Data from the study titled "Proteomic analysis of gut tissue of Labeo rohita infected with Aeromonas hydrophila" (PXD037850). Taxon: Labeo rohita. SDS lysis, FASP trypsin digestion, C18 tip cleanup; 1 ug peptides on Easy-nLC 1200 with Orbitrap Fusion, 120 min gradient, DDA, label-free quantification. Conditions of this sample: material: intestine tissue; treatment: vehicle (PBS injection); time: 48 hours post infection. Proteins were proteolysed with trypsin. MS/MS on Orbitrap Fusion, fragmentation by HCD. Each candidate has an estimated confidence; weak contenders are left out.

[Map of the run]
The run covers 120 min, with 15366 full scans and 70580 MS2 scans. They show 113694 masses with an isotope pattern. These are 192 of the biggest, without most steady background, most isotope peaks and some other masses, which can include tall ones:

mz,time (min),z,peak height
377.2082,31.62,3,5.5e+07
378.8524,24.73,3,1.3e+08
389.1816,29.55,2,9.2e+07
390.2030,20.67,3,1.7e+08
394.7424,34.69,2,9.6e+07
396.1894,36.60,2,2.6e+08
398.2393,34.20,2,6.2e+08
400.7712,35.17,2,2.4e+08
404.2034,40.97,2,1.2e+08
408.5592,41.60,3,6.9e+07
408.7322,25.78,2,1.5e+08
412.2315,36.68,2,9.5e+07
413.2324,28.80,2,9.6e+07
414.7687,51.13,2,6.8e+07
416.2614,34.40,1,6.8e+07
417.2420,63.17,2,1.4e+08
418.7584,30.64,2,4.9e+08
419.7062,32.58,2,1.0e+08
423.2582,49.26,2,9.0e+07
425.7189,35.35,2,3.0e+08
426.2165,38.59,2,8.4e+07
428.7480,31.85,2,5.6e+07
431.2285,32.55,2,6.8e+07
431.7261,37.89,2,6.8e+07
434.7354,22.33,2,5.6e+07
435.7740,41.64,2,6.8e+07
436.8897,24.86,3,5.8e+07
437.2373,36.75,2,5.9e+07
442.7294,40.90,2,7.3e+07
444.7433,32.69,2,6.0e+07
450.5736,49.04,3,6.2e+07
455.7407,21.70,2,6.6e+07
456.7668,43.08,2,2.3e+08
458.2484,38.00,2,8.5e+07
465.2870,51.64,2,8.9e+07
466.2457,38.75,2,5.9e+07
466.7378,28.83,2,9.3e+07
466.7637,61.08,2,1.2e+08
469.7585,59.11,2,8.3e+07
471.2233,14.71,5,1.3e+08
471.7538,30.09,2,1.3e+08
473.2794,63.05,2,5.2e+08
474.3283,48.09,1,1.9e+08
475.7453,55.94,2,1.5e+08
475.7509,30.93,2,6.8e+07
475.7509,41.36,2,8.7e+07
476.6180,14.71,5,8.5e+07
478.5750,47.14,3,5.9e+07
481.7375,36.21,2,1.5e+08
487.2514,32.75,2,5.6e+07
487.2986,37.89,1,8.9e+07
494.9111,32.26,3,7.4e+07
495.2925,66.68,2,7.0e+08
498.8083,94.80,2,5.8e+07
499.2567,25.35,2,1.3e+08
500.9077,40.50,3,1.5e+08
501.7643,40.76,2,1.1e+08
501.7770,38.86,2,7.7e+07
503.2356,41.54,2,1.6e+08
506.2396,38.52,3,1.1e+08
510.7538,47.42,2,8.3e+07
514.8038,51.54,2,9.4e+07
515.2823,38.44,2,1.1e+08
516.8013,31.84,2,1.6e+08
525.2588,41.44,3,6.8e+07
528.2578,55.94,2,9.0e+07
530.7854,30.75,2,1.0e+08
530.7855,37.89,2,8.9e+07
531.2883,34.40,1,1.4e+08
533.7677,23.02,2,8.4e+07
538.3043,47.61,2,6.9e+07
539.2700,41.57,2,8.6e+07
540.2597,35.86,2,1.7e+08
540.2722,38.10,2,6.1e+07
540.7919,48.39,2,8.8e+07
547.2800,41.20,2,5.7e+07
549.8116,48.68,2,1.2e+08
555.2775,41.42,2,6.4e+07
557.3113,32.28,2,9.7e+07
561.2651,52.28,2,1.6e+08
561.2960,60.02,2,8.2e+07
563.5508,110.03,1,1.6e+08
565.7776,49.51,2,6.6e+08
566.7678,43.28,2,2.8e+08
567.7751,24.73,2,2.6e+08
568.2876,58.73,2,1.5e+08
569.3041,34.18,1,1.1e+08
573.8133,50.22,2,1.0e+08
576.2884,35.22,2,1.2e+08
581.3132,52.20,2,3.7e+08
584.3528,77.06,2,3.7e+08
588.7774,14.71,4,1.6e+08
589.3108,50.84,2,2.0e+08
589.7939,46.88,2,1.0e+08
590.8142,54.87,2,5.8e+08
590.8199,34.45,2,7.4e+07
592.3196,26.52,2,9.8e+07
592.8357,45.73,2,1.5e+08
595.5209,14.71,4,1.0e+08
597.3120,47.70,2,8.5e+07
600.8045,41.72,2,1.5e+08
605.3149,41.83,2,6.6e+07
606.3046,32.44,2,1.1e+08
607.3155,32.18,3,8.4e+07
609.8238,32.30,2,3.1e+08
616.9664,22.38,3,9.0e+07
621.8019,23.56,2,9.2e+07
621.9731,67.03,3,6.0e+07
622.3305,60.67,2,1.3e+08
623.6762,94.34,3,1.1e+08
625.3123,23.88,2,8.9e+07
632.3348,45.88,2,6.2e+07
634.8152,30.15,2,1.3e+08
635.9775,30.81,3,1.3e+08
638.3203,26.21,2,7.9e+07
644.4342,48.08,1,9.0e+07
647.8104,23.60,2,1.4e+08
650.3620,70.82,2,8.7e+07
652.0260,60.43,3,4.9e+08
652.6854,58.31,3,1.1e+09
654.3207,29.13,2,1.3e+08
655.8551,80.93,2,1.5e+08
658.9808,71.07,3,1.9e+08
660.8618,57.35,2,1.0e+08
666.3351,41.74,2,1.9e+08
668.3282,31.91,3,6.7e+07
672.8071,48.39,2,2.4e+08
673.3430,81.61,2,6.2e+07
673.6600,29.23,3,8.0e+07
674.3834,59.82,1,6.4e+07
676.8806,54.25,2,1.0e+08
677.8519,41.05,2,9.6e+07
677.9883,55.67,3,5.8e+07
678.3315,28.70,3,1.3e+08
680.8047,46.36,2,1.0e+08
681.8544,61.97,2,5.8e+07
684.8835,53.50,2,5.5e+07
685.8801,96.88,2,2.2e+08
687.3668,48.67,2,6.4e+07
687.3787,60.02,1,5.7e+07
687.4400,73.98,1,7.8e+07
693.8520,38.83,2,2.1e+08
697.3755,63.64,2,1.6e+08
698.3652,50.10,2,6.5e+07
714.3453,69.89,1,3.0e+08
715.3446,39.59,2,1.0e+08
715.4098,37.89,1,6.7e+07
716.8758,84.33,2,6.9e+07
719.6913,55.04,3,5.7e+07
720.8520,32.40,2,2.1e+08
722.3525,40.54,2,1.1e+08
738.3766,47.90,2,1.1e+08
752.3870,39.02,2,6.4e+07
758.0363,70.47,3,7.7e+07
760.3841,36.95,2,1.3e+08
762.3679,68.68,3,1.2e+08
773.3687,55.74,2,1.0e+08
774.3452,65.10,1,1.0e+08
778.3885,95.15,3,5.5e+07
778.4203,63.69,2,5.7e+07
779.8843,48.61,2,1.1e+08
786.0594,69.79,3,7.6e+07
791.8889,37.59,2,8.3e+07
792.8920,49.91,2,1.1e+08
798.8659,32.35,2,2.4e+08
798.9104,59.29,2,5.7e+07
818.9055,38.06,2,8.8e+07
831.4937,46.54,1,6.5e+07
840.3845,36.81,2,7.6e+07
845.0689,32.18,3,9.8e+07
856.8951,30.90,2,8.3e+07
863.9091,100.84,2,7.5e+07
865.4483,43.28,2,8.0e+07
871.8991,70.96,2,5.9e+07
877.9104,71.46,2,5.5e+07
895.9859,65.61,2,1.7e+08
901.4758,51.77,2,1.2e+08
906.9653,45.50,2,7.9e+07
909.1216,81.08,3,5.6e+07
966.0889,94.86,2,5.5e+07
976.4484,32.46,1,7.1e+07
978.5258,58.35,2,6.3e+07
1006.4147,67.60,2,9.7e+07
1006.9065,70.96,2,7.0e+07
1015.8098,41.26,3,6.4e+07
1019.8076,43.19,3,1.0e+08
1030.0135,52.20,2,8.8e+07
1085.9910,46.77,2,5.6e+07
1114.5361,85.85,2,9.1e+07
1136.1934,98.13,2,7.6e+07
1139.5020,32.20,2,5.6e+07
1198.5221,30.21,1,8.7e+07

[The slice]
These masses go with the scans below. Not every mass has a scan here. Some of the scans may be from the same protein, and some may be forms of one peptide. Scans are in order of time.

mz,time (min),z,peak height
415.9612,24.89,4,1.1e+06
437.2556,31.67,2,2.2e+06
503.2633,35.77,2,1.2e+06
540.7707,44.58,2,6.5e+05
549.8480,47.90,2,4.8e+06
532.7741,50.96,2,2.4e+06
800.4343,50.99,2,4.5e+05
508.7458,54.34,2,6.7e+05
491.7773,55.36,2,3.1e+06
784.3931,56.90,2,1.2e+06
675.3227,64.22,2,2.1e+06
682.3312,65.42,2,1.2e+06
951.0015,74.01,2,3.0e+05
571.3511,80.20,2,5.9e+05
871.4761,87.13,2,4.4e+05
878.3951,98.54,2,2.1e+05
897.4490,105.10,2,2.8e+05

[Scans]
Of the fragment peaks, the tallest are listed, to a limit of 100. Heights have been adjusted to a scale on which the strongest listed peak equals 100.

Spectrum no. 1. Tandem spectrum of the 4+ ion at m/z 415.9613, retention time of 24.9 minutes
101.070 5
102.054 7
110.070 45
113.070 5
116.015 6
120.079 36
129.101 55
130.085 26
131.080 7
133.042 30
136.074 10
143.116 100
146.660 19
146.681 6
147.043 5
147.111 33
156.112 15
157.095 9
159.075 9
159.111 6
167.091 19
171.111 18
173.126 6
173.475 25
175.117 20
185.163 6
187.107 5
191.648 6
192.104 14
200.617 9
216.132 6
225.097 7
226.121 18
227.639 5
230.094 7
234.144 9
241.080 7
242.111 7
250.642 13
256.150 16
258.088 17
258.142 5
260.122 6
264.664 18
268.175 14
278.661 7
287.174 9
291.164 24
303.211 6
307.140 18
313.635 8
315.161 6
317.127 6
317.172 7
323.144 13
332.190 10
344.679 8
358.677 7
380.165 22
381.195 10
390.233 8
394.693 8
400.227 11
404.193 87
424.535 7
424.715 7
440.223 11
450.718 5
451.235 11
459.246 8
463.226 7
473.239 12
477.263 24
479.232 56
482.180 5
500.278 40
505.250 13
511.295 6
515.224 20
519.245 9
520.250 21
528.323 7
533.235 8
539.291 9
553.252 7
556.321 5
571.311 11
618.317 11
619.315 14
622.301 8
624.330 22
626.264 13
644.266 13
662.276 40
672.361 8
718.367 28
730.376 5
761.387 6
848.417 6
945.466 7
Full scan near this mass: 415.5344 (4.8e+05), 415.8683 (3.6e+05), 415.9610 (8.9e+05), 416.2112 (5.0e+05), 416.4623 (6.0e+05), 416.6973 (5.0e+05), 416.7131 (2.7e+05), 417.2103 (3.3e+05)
Fragment matches: y(1) +K 147.111, y(2) +S 234.144, y(3) +G 291.164, y(4) +V 390.233, y(5) +S 477.263, y(6) +F 624.330, y(7) +H 761.387, y(7)^2+ 381.195, y(8) +S 848.417, y(8)^2+ 424.715, y(9) +P 945.466, y(9)^2+ 473.239, y(10)^2+ +C[Carbamidomethyl] 553.252, b(3) +KRN[Deamidated] 400.227, b(3)^2+ 200.617, b(5) +GV 556.321, b(5)^2+ 278.661, b(6)^2+ +C[Carbamidomethyl] 358.677, b(8)^2+ +PS 450.718, b(9)^2+ +H 519.245, b(11)^3+ +FS 424.535, y(1)-18 129.101, y(1)-17 130.085, y(2)-18 216.132, y(4)-17^2+ 187.107, y(5)-18 459.246, y(12)-18^2+ 622.301, b(2)-17 268.175, b(3)-17^2+ 192.104, b(4)-17 440.223, b(5)-17 539.291, a(5) 528.323, GVC[Carbamidomethyl] internal 317.127, C[Carbamidomethyl]PSH internal 482.180, imm(H) 110.070, imm(F) 120.079, imm(C(cam)) 133.042
Candidate: KRN[Deamidated]GVC[Carbamidomethyl]PSHFSVGSK (almost certain)

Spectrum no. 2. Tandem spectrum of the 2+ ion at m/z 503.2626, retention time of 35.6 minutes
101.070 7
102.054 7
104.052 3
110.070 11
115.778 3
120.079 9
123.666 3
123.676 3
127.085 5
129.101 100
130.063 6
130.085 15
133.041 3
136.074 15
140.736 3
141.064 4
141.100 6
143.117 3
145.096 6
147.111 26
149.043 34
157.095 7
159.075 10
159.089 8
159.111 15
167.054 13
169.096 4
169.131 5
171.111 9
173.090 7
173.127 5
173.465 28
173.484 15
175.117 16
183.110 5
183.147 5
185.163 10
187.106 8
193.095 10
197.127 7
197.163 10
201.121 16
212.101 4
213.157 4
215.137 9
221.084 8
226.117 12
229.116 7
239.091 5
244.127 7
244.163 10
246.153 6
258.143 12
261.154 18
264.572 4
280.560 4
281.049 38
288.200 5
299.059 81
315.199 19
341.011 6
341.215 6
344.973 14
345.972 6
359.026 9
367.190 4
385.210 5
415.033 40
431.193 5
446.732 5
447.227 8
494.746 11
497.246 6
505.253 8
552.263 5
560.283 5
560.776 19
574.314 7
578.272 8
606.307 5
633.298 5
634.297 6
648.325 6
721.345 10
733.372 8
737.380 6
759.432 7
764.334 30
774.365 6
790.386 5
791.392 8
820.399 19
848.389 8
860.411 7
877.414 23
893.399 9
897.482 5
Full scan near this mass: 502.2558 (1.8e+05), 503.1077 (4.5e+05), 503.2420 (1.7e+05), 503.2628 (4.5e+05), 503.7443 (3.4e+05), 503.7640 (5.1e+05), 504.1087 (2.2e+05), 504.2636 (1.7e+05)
Fragment matches: y(1) +K 147.111, y(2) +N 261.154, y(3) +W 447.227, y(4) +M 578.272, y(6) +GE 764.334, y(7) +L 877.414, y(1)-18 129.101, y(1)-17 130.085, y(2)-17 244.127, prec-17^2+ 494.746, imm(E) 102.054, imm(M) 104.052, imm(W) 159.089
Candidate: KLGEMWNK (highly likely)

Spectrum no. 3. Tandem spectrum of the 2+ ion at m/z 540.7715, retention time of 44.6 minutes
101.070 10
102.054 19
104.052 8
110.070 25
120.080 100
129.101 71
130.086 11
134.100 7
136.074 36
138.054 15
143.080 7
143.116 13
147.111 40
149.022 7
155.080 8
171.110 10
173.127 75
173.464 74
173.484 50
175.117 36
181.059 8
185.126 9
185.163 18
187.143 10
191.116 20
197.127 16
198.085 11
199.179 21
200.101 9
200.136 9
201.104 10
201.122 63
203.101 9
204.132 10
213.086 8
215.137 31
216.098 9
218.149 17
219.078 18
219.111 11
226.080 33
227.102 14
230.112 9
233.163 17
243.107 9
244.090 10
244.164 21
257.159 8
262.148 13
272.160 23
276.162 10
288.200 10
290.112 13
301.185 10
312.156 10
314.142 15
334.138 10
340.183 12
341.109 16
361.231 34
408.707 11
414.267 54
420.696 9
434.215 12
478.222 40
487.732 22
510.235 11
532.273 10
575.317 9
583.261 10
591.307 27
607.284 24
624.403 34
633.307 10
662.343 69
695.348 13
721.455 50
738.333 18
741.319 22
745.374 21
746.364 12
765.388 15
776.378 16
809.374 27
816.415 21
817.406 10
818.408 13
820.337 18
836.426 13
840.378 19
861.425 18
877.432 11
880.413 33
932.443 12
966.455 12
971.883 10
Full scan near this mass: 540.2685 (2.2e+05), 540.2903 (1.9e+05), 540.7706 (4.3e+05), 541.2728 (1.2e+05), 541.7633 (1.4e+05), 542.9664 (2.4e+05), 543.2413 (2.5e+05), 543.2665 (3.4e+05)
Fragment matches: y(1) +R 175.117, y(2) +S 262.148, y(4) +SE 478.222, y(5) +L 591.307, y(6) +A 662.343, y(7) +M[Oxidation] 809.374, y(8) +A 880.413, b(2) +SL 201.122, b(3) +A 272.160, y(7)-64 745.374, y(8)-64 816.415, a(2) 173.127, a(3) 244.164, imm(E) 102.054, imm(M) 104.052
Candidate: SLAM[Oxidation]ALSESR (almost certain)

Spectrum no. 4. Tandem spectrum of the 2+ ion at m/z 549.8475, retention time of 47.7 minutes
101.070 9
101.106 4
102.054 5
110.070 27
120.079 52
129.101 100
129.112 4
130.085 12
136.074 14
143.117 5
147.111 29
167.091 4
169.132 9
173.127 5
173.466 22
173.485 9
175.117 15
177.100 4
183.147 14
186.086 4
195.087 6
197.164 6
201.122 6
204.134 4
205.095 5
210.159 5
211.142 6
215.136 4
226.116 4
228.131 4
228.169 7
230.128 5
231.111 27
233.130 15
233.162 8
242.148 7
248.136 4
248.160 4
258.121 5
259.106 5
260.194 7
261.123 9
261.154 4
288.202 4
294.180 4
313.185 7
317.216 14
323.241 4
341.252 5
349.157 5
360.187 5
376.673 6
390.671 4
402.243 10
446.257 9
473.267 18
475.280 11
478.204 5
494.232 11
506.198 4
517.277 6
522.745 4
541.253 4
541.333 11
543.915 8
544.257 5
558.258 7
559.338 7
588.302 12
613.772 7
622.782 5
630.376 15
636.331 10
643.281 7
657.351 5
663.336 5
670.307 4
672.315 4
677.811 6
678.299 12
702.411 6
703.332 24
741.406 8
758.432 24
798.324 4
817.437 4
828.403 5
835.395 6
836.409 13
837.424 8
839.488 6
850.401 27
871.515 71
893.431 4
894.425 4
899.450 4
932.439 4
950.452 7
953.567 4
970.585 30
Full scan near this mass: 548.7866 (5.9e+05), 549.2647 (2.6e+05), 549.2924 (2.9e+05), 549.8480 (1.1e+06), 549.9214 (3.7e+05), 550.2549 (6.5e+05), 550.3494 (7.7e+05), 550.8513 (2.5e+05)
Fragment matches: y(1) +K 147.111, y(2) +L 260.194, y(3) +G 317.216, y(4) +E 446.257, y(5) +L 559.338, y(6) +A 630.376, y(7) +Q 758.432, y(8) +L 871.515, y(9) +V 970.585, b(2) +KV 228.169, b(3) +L 341.252, b(8) 839.488, y(1)-18 129.101, y(1)-17 130.085, y(7)-17 741.406, b(2)-18 210.159, b(2)-17 211.142, b(3)-18 323.241, a(1) 101.106, prec-17^2+ 541.333, LQA internal 313.185, imm(Q) 101.070, imm(E) 102.054
Candidate: KVLQALEGLK (almost certain)
Probable second peptide in the scan: QFQEAGHFDADNIR (3+), giving y(1) 175.117, y(2) 288.202, y(3) 402.243, y(5) 588.302, y(6) 703.332, y(7) 850.401

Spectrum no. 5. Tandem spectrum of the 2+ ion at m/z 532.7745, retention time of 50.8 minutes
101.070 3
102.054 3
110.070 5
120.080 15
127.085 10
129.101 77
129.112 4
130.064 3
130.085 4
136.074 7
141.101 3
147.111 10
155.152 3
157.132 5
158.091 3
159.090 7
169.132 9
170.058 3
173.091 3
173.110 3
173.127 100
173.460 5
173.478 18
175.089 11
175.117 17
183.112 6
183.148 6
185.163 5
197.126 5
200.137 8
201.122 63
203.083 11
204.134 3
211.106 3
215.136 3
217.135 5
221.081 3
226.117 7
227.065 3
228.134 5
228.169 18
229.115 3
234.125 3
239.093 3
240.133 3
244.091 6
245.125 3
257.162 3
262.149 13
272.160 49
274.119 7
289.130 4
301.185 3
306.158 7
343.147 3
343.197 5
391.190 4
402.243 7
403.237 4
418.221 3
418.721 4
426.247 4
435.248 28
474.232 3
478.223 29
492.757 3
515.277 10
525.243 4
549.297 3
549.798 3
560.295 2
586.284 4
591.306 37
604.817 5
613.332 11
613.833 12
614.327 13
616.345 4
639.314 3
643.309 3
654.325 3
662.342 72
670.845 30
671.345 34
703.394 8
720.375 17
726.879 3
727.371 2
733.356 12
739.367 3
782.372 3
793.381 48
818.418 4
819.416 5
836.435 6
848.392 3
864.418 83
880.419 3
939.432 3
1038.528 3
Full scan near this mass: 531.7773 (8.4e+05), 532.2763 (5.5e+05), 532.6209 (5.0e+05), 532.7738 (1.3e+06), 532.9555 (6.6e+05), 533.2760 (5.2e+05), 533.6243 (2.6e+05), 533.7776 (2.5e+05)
Relative to scan 3, the neutral mass is about 15.99 Da lighter. Recurring here: that scan's b(2), b(3), y(1), y(2), y(4), y(5) and y(6). Moved by the same mass: that scan's y(7) to 793.381, y(8) to 864.418.
Fragment matches: y(1) +R 175.117, y(2) +S 262.149, y(3) +E 391.190, y(4) +S 478.223, y(5) +L 591.306, y(6) +A 662.342, y(7) +M 793.381, y(8) +A 864.418, b(2) +SL 201.122, b(3) +A 272.160, b(5) +MA 474.232, y(1)-17 158.091, y(2)-17 245.125, b(2)-18 183.112, a(2) 173.127, AM-28 internal 175.089, AM internal 203.083, AMA internal 274.119, imm(E) 102.054, imm(R) 129.112
Candidate: SLAMALSESR (almost certain)

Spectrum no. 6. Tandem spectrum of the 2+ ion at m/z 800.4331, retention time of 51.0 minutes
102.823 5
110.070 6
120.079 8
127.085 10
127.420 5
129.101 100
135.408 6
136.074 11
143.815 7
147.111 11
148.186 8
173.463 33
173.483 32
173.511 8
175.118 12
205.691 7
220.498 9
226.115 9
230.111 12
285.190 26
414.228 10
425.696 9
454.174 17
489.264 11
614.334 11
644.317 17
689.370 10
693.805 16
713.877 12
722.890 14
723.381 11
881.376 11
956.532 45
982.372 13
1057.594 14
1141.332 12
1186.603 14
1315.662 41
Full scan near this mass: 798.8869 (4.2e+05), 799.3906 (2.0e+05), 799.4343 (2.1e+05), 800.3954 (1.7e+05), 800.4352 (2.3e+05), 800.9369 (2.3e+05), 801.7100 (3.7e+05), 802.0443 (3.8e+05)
Fragment matches: y(1) +K 147.111, y(5) 489.264, y(7) +SI 689.370, y(10) +PGL 956.532, y(11) +T 1057.594, y(12) +E 1186.603, y(13) +E 1315.662, b(2) +[Carbamidomethyl]-VK 285.190, b(3) +E 414.228, b(5) +ET 644.317, y(14)-17^2+ 713.877, a(1) 129.101
Candidate: [Carbamidomethyl]-VKEETPGLSIGDVAK (about even) or VK[Carbamidomethyl]EETPGLSIGDVAK (less likely)
The peaks do not settle the modification site.

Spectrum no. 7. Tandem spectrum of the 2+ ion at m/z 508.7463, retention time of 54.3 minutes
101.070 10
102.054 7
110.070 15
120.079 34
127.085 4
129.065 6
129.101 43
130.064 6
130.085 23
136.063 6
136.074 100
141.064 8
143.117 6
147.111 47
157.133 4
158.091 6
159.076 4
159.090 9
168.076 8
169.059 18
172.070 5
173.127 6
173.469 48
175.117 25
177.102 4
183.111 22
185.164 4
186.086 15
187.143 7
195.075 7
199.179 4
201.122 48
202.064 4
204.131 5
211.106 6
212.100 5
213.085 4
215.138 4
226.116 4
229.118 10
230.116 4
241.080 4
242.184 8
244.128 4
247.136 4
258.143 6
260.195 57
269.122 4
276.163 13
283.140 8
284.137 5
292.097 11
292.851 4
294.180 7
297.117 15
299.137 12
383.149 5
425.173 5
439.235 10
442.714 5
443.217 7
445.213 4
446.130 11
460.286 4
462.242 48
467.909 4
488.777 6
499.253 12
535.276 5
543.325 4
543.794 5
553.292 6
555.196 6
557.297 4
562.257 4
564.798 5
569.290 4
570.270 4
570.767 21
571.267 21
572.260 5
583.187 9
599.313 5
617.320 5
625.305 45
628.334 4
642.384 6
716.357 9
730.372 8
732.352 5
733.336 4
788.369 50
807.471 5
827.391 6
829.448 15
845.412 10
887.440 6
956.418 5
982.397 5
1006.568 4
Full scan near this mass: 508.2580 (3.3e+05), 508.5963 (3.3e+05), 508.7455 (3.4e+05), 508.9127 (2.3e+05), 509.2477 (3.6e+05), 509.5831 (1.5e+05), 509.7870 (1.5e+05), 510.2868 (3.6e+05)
Fragment matches: y(1) +R 175.117, y(2) +T 276.163, y(3) +W 462.242, y(4) +Y 625.305, y(5) +Y 788.369, y(6) +V 887.440, b(2) +EV 229.118, y(1)-17 158.091, y(3)-17 445.213, b(2)-18 211.106, a(1) 102.054, a(2) 201.122, imm(Y) 136.074, imm(W) 159.090
Candidate: EVYYWTR (almost certain)

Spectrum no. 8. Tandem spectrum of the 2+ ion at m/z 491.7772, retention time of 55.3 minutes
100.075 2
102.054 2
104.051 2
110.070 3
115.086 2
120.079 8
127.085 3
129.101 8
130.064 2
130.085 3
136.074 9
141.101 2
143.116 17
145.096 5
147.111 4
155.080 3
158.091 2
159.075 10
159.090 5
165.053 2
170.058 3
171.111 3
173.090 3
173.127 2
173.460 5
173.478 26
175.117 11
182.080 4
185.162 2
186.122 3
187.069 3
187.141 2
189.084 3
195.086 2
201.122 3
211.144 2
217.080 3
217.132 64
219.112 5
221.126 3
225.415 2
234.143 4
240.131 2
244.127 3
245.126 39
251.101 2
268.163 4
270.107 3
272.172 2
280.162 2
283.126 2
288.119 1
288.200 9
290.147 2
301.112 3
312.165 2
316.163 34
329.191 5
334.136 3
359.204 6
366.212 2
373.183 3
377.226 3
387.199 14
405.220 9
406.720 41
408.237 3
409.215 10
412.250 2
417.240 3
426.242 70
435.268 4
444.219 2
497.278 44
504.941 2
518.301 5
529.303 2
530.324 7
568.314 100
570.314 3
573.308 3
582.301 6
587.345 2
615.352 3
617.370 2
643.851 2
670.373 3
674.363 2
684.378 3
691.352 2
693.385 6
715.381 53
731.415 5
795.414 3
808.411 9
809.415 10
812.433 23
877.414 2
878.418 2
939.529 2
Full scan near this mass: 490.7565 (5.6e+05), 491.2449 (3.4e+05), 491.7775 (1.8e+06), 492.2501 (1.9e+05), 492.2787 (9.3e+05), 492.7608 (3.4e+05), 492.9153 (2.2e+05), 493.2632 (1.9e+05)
Fragment matches: y(1) +R 175.117, y(3) +PG 329.191, y(4) +P 426.242, y(5) +A 497.278, y(6) +A 568.314, y(7) +F 715.381, y(8) +P 812.433, y(8)^2+ 406.720, b(2) +GI 171.111, b(3) +P 268.163, y(1)-17 158.091, y(3)-17 312.165, y(4)-17 409.215, y(8)-17 795.414, a(2) 143.116, PG-28 internal 127.085, PG internal 155.080, IP internal 211.144, PF-28 internal 217.132, FA internal 219.112, AAP internal 240.131, PF internal 245.126, FAA internal 290.147, PFA internal 316.163, PFAA internal 387.199, imm(F) 120.079
Candidate: GIPFAAPPGR (almost certain)

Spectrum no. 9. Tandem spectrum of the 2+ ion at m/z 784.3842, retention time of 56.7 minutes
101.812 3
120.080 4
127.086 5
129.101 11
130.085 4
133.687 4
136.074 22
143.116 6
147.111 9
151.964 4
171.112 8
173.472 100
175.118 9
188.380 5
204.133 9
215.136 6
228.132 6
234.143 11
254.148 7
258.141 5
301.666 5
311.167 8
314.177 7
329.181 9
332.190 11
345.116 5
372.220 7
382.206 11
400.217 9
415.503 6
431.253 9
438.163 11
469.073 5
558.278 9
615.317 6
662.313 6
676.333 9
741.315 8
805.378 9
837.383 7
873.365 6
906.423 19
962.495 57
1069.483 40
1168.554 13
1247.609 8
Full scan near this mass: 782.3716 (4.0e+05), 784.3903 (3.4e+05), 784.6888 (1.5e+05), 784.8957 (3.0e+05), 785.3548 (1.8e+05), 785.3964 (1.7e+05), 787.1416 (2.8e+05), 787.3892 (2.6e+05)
Fragment matches: y(1) +K 147.111, y(2) +G 204.133, y(3) +Q 332.190, y(4) +V 431.253, y(7) +GGM 676.333, y(8) +E 805.378, y(9) +T 906.423, y(10) +Y 1069.483, y(11) +V 1168.554, b(4) 329.181, b(5) +A 400.217, y(1)-18 129.101, y(1)-17 130.085, y(3)-18 314.177, b(3)-18 254.148, b(4)-18 311.167, b(5)-18 382.206, a(5) 372.220, GAV internal 228.132, SLG internal 258.141, imm(Y) 136.074
Candidate: ASLGAVYTEGGMVQGK (highly likely)

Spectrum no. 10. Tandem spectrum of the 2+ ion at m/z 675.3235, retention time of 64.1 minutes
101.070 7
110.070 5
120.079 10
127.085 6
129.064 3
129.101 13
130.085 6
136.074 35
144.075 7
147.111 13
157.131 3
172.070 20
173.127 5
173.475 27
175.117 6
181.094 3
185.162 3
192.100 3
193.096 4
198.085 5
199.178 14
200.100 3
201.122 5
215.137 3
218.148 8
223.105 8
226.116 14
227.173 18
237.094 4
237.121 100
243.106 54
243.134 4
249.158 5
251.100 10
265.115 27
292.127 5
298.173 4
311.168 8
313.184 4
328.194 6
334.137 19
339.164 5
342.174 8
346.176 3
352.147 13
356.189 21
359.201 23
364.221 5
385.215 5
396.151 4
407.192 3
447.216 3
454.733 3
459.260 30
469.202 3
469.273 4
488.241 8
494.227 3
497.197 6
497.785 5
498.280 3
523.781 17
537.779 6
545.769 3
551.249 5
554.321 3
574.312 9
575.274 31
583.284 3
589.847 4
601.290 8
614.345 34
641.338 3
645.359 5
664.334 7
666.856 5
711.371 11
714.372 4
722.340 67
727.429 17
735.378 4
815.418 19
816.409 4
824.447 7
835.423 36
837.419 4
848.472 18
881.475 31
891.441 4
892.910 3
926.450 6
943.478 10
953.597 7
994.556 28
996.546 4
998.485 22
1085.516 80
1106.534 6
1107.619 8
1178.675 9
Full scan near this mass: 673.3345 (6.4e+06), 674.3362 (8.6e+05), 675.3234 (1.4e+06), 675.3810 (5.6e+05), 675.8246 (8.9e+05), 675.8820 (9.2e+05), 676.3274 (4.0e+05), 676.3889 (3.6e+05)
Fragment matches: y(1) +R 175.117, y(3) +PS 359.201, y(4) +E 488.241, y(5) +S 575.274, y(6) +F 722.340, y(7) +L 835.423, y(8) +Y 998.485, y(9) +S 1085.516, b(2) +TY 265.115, b(3) +S 352.147, y(3)-17 342.174, b(3)-18 334.137, b(4)-18 497.197, a(2) 237.121, YS-28 internal 223.105, YS internal 251.100, imm(F) 120.079, imm(Y) 136.074
Candidate: TYSYLFSEPSR (almost certain)

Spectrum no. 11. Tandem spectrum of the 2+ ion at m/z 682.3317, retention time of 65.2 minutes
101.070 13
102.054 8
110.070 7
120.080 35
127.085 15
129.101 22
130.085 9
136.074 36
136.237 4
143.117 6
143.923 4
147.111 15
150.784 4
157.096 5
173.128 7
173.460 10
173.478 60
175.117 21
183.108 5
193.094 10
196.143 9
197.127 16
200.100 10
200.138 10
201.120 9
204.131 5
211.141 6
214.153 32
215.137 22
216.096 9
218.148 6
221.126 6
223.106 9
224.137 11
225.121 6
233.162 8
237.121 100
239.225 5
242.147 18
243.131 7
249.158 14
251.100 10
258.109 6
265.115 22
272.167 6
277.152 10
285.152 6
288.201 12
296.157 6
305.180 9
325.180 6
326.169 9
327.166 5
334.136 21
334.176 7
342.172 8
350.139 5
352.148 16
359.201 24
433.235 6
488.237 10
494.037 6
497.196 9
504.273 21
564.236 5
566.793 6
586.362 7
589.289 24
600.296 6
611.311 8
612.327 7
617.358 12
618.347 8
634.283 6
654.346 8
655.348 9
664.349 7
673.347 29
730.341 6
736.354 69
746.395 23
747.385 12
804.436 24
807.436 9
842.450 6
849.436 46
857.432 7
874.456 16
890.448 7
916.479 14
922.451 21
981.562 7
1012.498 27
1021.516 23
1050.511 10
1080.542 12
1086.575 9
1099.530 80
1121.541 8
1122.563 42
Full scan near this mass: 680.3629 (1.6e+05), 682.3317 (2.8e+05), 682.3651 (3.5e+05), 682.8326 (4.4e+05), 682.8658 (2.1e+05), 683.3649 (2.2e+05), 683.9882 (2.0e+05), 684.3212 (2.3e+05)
Fragment matches: y(1) +R 175.117, y(3) +PS 359.201, y(4) +E 488.237, y(5) +T 589.289, y(6) +F 736.354, y(7) +L 849.436, y(8) +Y 1012.498, y(9) +S 1099.530, b(2) +TY 265.115, b(3) +S 352.148, y(3)-17 342.172, b(3)-18 334.136, b(4)-18 497.196, a(2) 237.121, imm(E) 102.054, imm(F) 120.080, imm(Y) 136.074
Candidate: TYSYLFTEPSR (almost certain)
Probable second peptide in the scan: QLTFQEIAQSAK (2+), giving y(1) 147.111, y(2) 218.148, b(2) 242.147, y(3) 305.180, y(4) 433.235, y(5) 504.273, y(6) 617.358, y(7) 746.395, y(8) 874.456, y(9) 1021.516, y(10) 1122.563

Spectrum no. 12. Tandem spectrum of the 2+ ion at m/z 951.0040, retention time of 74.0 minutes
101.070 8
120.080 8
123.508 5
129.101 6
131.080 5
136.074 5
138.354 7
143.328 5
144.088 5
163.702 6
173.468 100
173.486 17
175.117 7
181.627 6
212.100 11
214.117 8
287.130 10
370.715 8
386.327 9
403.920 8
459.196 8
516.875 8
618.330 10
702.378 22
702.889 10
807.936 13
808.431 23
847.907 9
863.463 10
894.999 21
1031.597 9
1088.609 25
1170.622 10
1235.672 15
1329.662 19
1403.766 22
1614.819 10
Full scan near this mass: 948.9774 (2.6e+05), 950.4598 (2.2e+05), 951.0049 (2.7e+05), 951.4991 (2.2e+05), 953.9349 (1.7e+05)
Fragment matches: y(1) +R 175.117, y(11) 1031.597, y(12) +G 1088.609, y(13) +F 1235.672, y(13)^2+ 618.330, y(15) +PA 1403.766, y(15)^2+ 702.378, y(17)^2+ +PN 807.936, b(3) +SAQ 287.130, y(18)-17^2+ 863.463, a(2) 131.080, GGP internal 212.100, imm(Q) 101.070, imm(F) 120.080, y(17)^2+ M+1 808.431
Candidate: SAQPNPAFGGPAGLLGPPPR (highly likely)

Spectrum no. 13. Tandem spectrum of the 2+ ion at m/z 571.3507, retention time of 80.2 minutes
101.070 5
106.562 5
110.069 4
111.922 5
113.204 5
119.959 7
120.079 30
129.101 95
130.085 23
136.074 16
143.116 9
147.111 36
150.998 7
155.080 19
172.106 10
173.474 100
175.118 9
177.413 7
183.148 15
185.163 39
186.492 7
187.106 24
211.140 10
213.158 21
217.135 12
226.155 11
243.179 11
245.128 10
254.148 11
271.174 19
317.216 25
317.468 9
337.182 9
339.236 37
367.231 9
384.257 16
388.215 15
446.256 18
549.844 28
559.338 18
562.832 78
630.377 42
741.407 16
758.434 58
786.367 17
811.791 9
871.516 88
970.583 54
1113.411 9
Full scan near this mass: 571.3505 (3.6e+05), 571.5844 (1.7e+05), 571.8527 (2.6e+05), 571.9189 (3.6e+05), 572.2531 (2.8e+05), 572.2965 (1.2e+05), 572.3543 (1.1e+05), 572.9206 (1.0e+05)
Compared with scan 4, this peptide measures about 43.01 Da heavier. Recurring here: that scan's y(1), y(3), y(4), y(5), y(6), y(7), y(8) and y(9). Moved by the same mass: that scan's b(2) to 271.174, b(3) to 384.257.
Fragment matches: y(1) +K 147.111, y(3) +GL 317.216, y(4) +E 446.256, y(5) +L 559.338, y(6) +A 630.377, y(7) +Q 758.434, y(8) +L 871.516, y(9) +V 970.583, b(1) +[Carbamyl]-K 172.106, b(2) +V 271.174, b(3) +L 384.257, y(1)-18 129.101, y(1)-17 130.085, y(7)-17 741.407, b(2)-17 254.148, b(3)-17 367.231, a(2) 243.179, prec-17^2+ 562.832, VL-28 internal 185.163, VL internal 213.158, imm(Q) 101.070
Candidate: [Carbamyl]-KVLQALEGLK (highly likely)

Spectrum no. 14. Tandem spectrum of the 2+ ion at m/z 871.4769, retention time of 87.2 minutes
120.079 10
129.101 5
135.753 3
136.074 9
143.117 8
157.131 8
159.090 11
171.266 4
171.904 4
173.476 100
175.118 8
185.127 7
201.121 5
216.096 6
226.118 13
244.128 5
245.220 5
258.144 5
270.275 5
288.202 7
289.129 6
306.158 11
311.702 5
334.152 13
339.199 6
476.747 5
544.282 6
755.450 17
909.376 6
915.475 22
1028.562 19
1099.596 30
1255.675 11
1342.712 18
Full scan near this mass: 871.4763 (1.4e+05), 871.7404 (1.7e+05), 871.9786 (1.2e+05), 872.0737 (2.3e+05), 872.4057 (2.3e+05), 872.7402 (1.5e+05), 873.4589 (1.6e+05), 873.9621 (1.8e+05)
Fragment matches: y(1) +R 175.118, y(2) +I 288.202, y(6) 755.450, y(7) +C[Carbamidomethyl] 915.475, y(8) +L 1028.562, y(9) +A 1099.596, y(11) +GV 1255.675, y(12) +S 1342.712, b(2) +AI 185.127, a(2) 157.131, IS internal 201.121, SQ internal 216.096, SGV-18 internal 226.118, SGV internal 244.128, imm(W) 159.090
Candidate: AISQSGVALC[Carbamidomethyl]PWAIIR (almost certain)

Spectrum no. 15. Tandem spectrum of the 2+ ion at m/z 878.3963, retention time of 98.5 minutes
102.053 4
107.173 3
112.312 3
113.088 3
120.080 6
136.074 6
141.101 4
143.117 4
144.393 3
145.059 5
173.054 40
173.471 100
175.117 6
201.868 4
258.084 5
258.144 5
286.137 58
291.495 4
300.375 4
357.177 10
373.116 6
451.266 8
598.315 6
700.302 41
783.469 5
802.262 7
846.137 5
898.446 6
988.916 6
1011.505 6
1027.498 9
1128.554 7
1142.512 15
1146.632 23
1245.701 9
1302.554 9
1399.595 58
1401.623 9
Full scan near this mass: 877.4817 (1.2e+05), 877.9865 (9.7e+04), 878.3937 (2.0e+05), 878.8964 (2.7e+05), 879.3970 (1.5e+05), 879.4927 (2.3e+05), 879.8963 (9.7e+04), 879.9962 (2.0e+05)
Fragment matches: y(1) +R 175.117, y(3) +YI 451.266, y(6) +NWF 898.446, y(7) +E 1027.498, y(8) +D 1142.512, y(9) +C[Carbamidomethyl] 1302.554, y(10) +P 1399.595, y(10)^2+ 700.302, b(1) +[Carbamyl]-E 173.054, b(2) +L 286.137, b(3) +A 357.177, a(1) 145.059, a(2) 258.144, PC[Carbamidomethyl]D internal 373.116, imm(E) 102.053, imm(F) 120.080, imm(Y) 136.074
Candidate: [Carbamyl]-ELAPC[Carbamidomethyl]DENWFYIR (highly likely)

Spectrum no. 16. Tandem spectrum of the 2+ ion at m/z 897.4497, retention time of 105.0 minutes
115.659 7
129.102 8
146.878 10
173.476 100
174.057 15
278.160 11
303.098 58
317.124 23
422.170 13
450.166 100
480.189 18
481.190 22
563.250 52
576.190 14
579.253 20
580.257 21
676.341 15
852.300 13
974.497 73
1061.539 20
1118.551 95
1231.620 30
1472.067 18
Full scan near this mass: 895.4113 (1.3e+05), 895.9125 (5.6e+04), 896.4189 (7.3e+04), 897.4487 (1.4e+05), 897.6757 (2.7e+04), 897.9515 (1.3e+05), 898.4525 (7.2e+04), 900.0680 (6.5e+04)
Fragment matches: y(9) 974.497, y(10) +S 1061.539, y(11) +G 1118.551, y(12) +I 1231.620, b(1) +[Acetyl]-M 174.057, b(2) +E 303.098, b(3) +F 450.166, b(4) +L 563.250, b(5) +I 676.341, a(3) 422.170
Candidate: [Acetyl]-MEFLIGSPFSSPVGQR (highly likely)

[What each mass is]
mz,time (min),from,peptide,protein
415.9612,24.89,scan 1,KRN[Deamidated]GVC[Carbamidomethyl]PSHFSVGSK,Small ribosomal subunit protein eS19 (A0ABQ8LX95)
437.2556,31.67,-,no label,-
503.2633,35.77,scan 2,KLGEMWNK,Katanin p60 ATPase-containing subunit A-like 1 (A0A498M7J9)
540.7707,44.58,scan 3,SLAM[Oxidation]ALSESR,Carboxylic ester hydrolase (A0A498LPA0)
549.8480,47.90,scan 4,KVLQALEGLK,Small ribosomal subunit protein eS19 (A0ABQ8LX95)
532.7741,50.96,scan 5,SLAMALSESR,Carboxylic ester hydrolase (A0A498LPA0)
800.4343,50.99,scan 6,[Carbamidomethyl]-VKEETPGLSIGDVAK (uncertain),"Katanin p60 ATPase-containing subunit A-like 1 (A0A498M7J9), if the peptide is right"
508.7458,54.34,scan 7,EVYYWTR,Carboxylic ester hydrolase (A0A498LPA0)
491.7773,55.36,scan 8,GIPFAAPPGR,Carboxylic ester hydrolase (A0A498LPA0)
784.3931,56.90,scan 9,ASLGAVYTEGGMVQGK,Carboxylic ester hydrolase (A0A498LPA0)
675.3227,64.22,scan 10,TYSYLFSEPSR,a variant or close relative of Carboxylic ester hydrolase (A0A498LPA0)
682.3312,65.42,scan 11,TYSYLFTEPSR,Carboxylic ester hydrolase (A0A498LPA0)
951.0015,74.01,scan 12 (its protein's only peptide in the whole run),SAQPNPAFGGPAGLLGPPPR,Meckelin-like isoform X1 (A0A498NB68) (rests on one peptide)
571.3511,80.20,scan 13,[Carbamyl]-KVLQALEGLK,Small ribosomal subunit protein eS19 (A0ABQ8LX95)
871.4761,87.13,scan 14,AISQSGVALC[Carbamidomethyl]PWAIIR,Carboxylic ester hydrolase (A0A498LPA0)
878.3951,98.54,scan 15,[Carbamyl]-ELAPC[Carbamidomethyl]DENWFYIR,Small ribosomal subunit protein eS19 (A0ABQ8LX95)
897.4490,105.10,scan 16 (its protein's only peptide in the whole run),[Acetyl]-MEFLIGSPFSSPVGQR,Target of Myb 1-like isoform X1 (A0A498NL76) (rests on one peptide)

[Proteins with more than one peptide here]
- Scans 1, 4, 13 and 15: 3 peptides of Small ribosomal subunit protein eS19 (H4Q32_017626, A0ABQ8LX95). These scans cover residues 46-58, 85-99 and 104-113 of its 149 residues.
- Scans 3, 5, 7, 8, 9, 10, 11 and 14: 7 peptides of Carboxylic ester hydrolase (ROHU_029359, A0A498LPA0) or of its close relatives.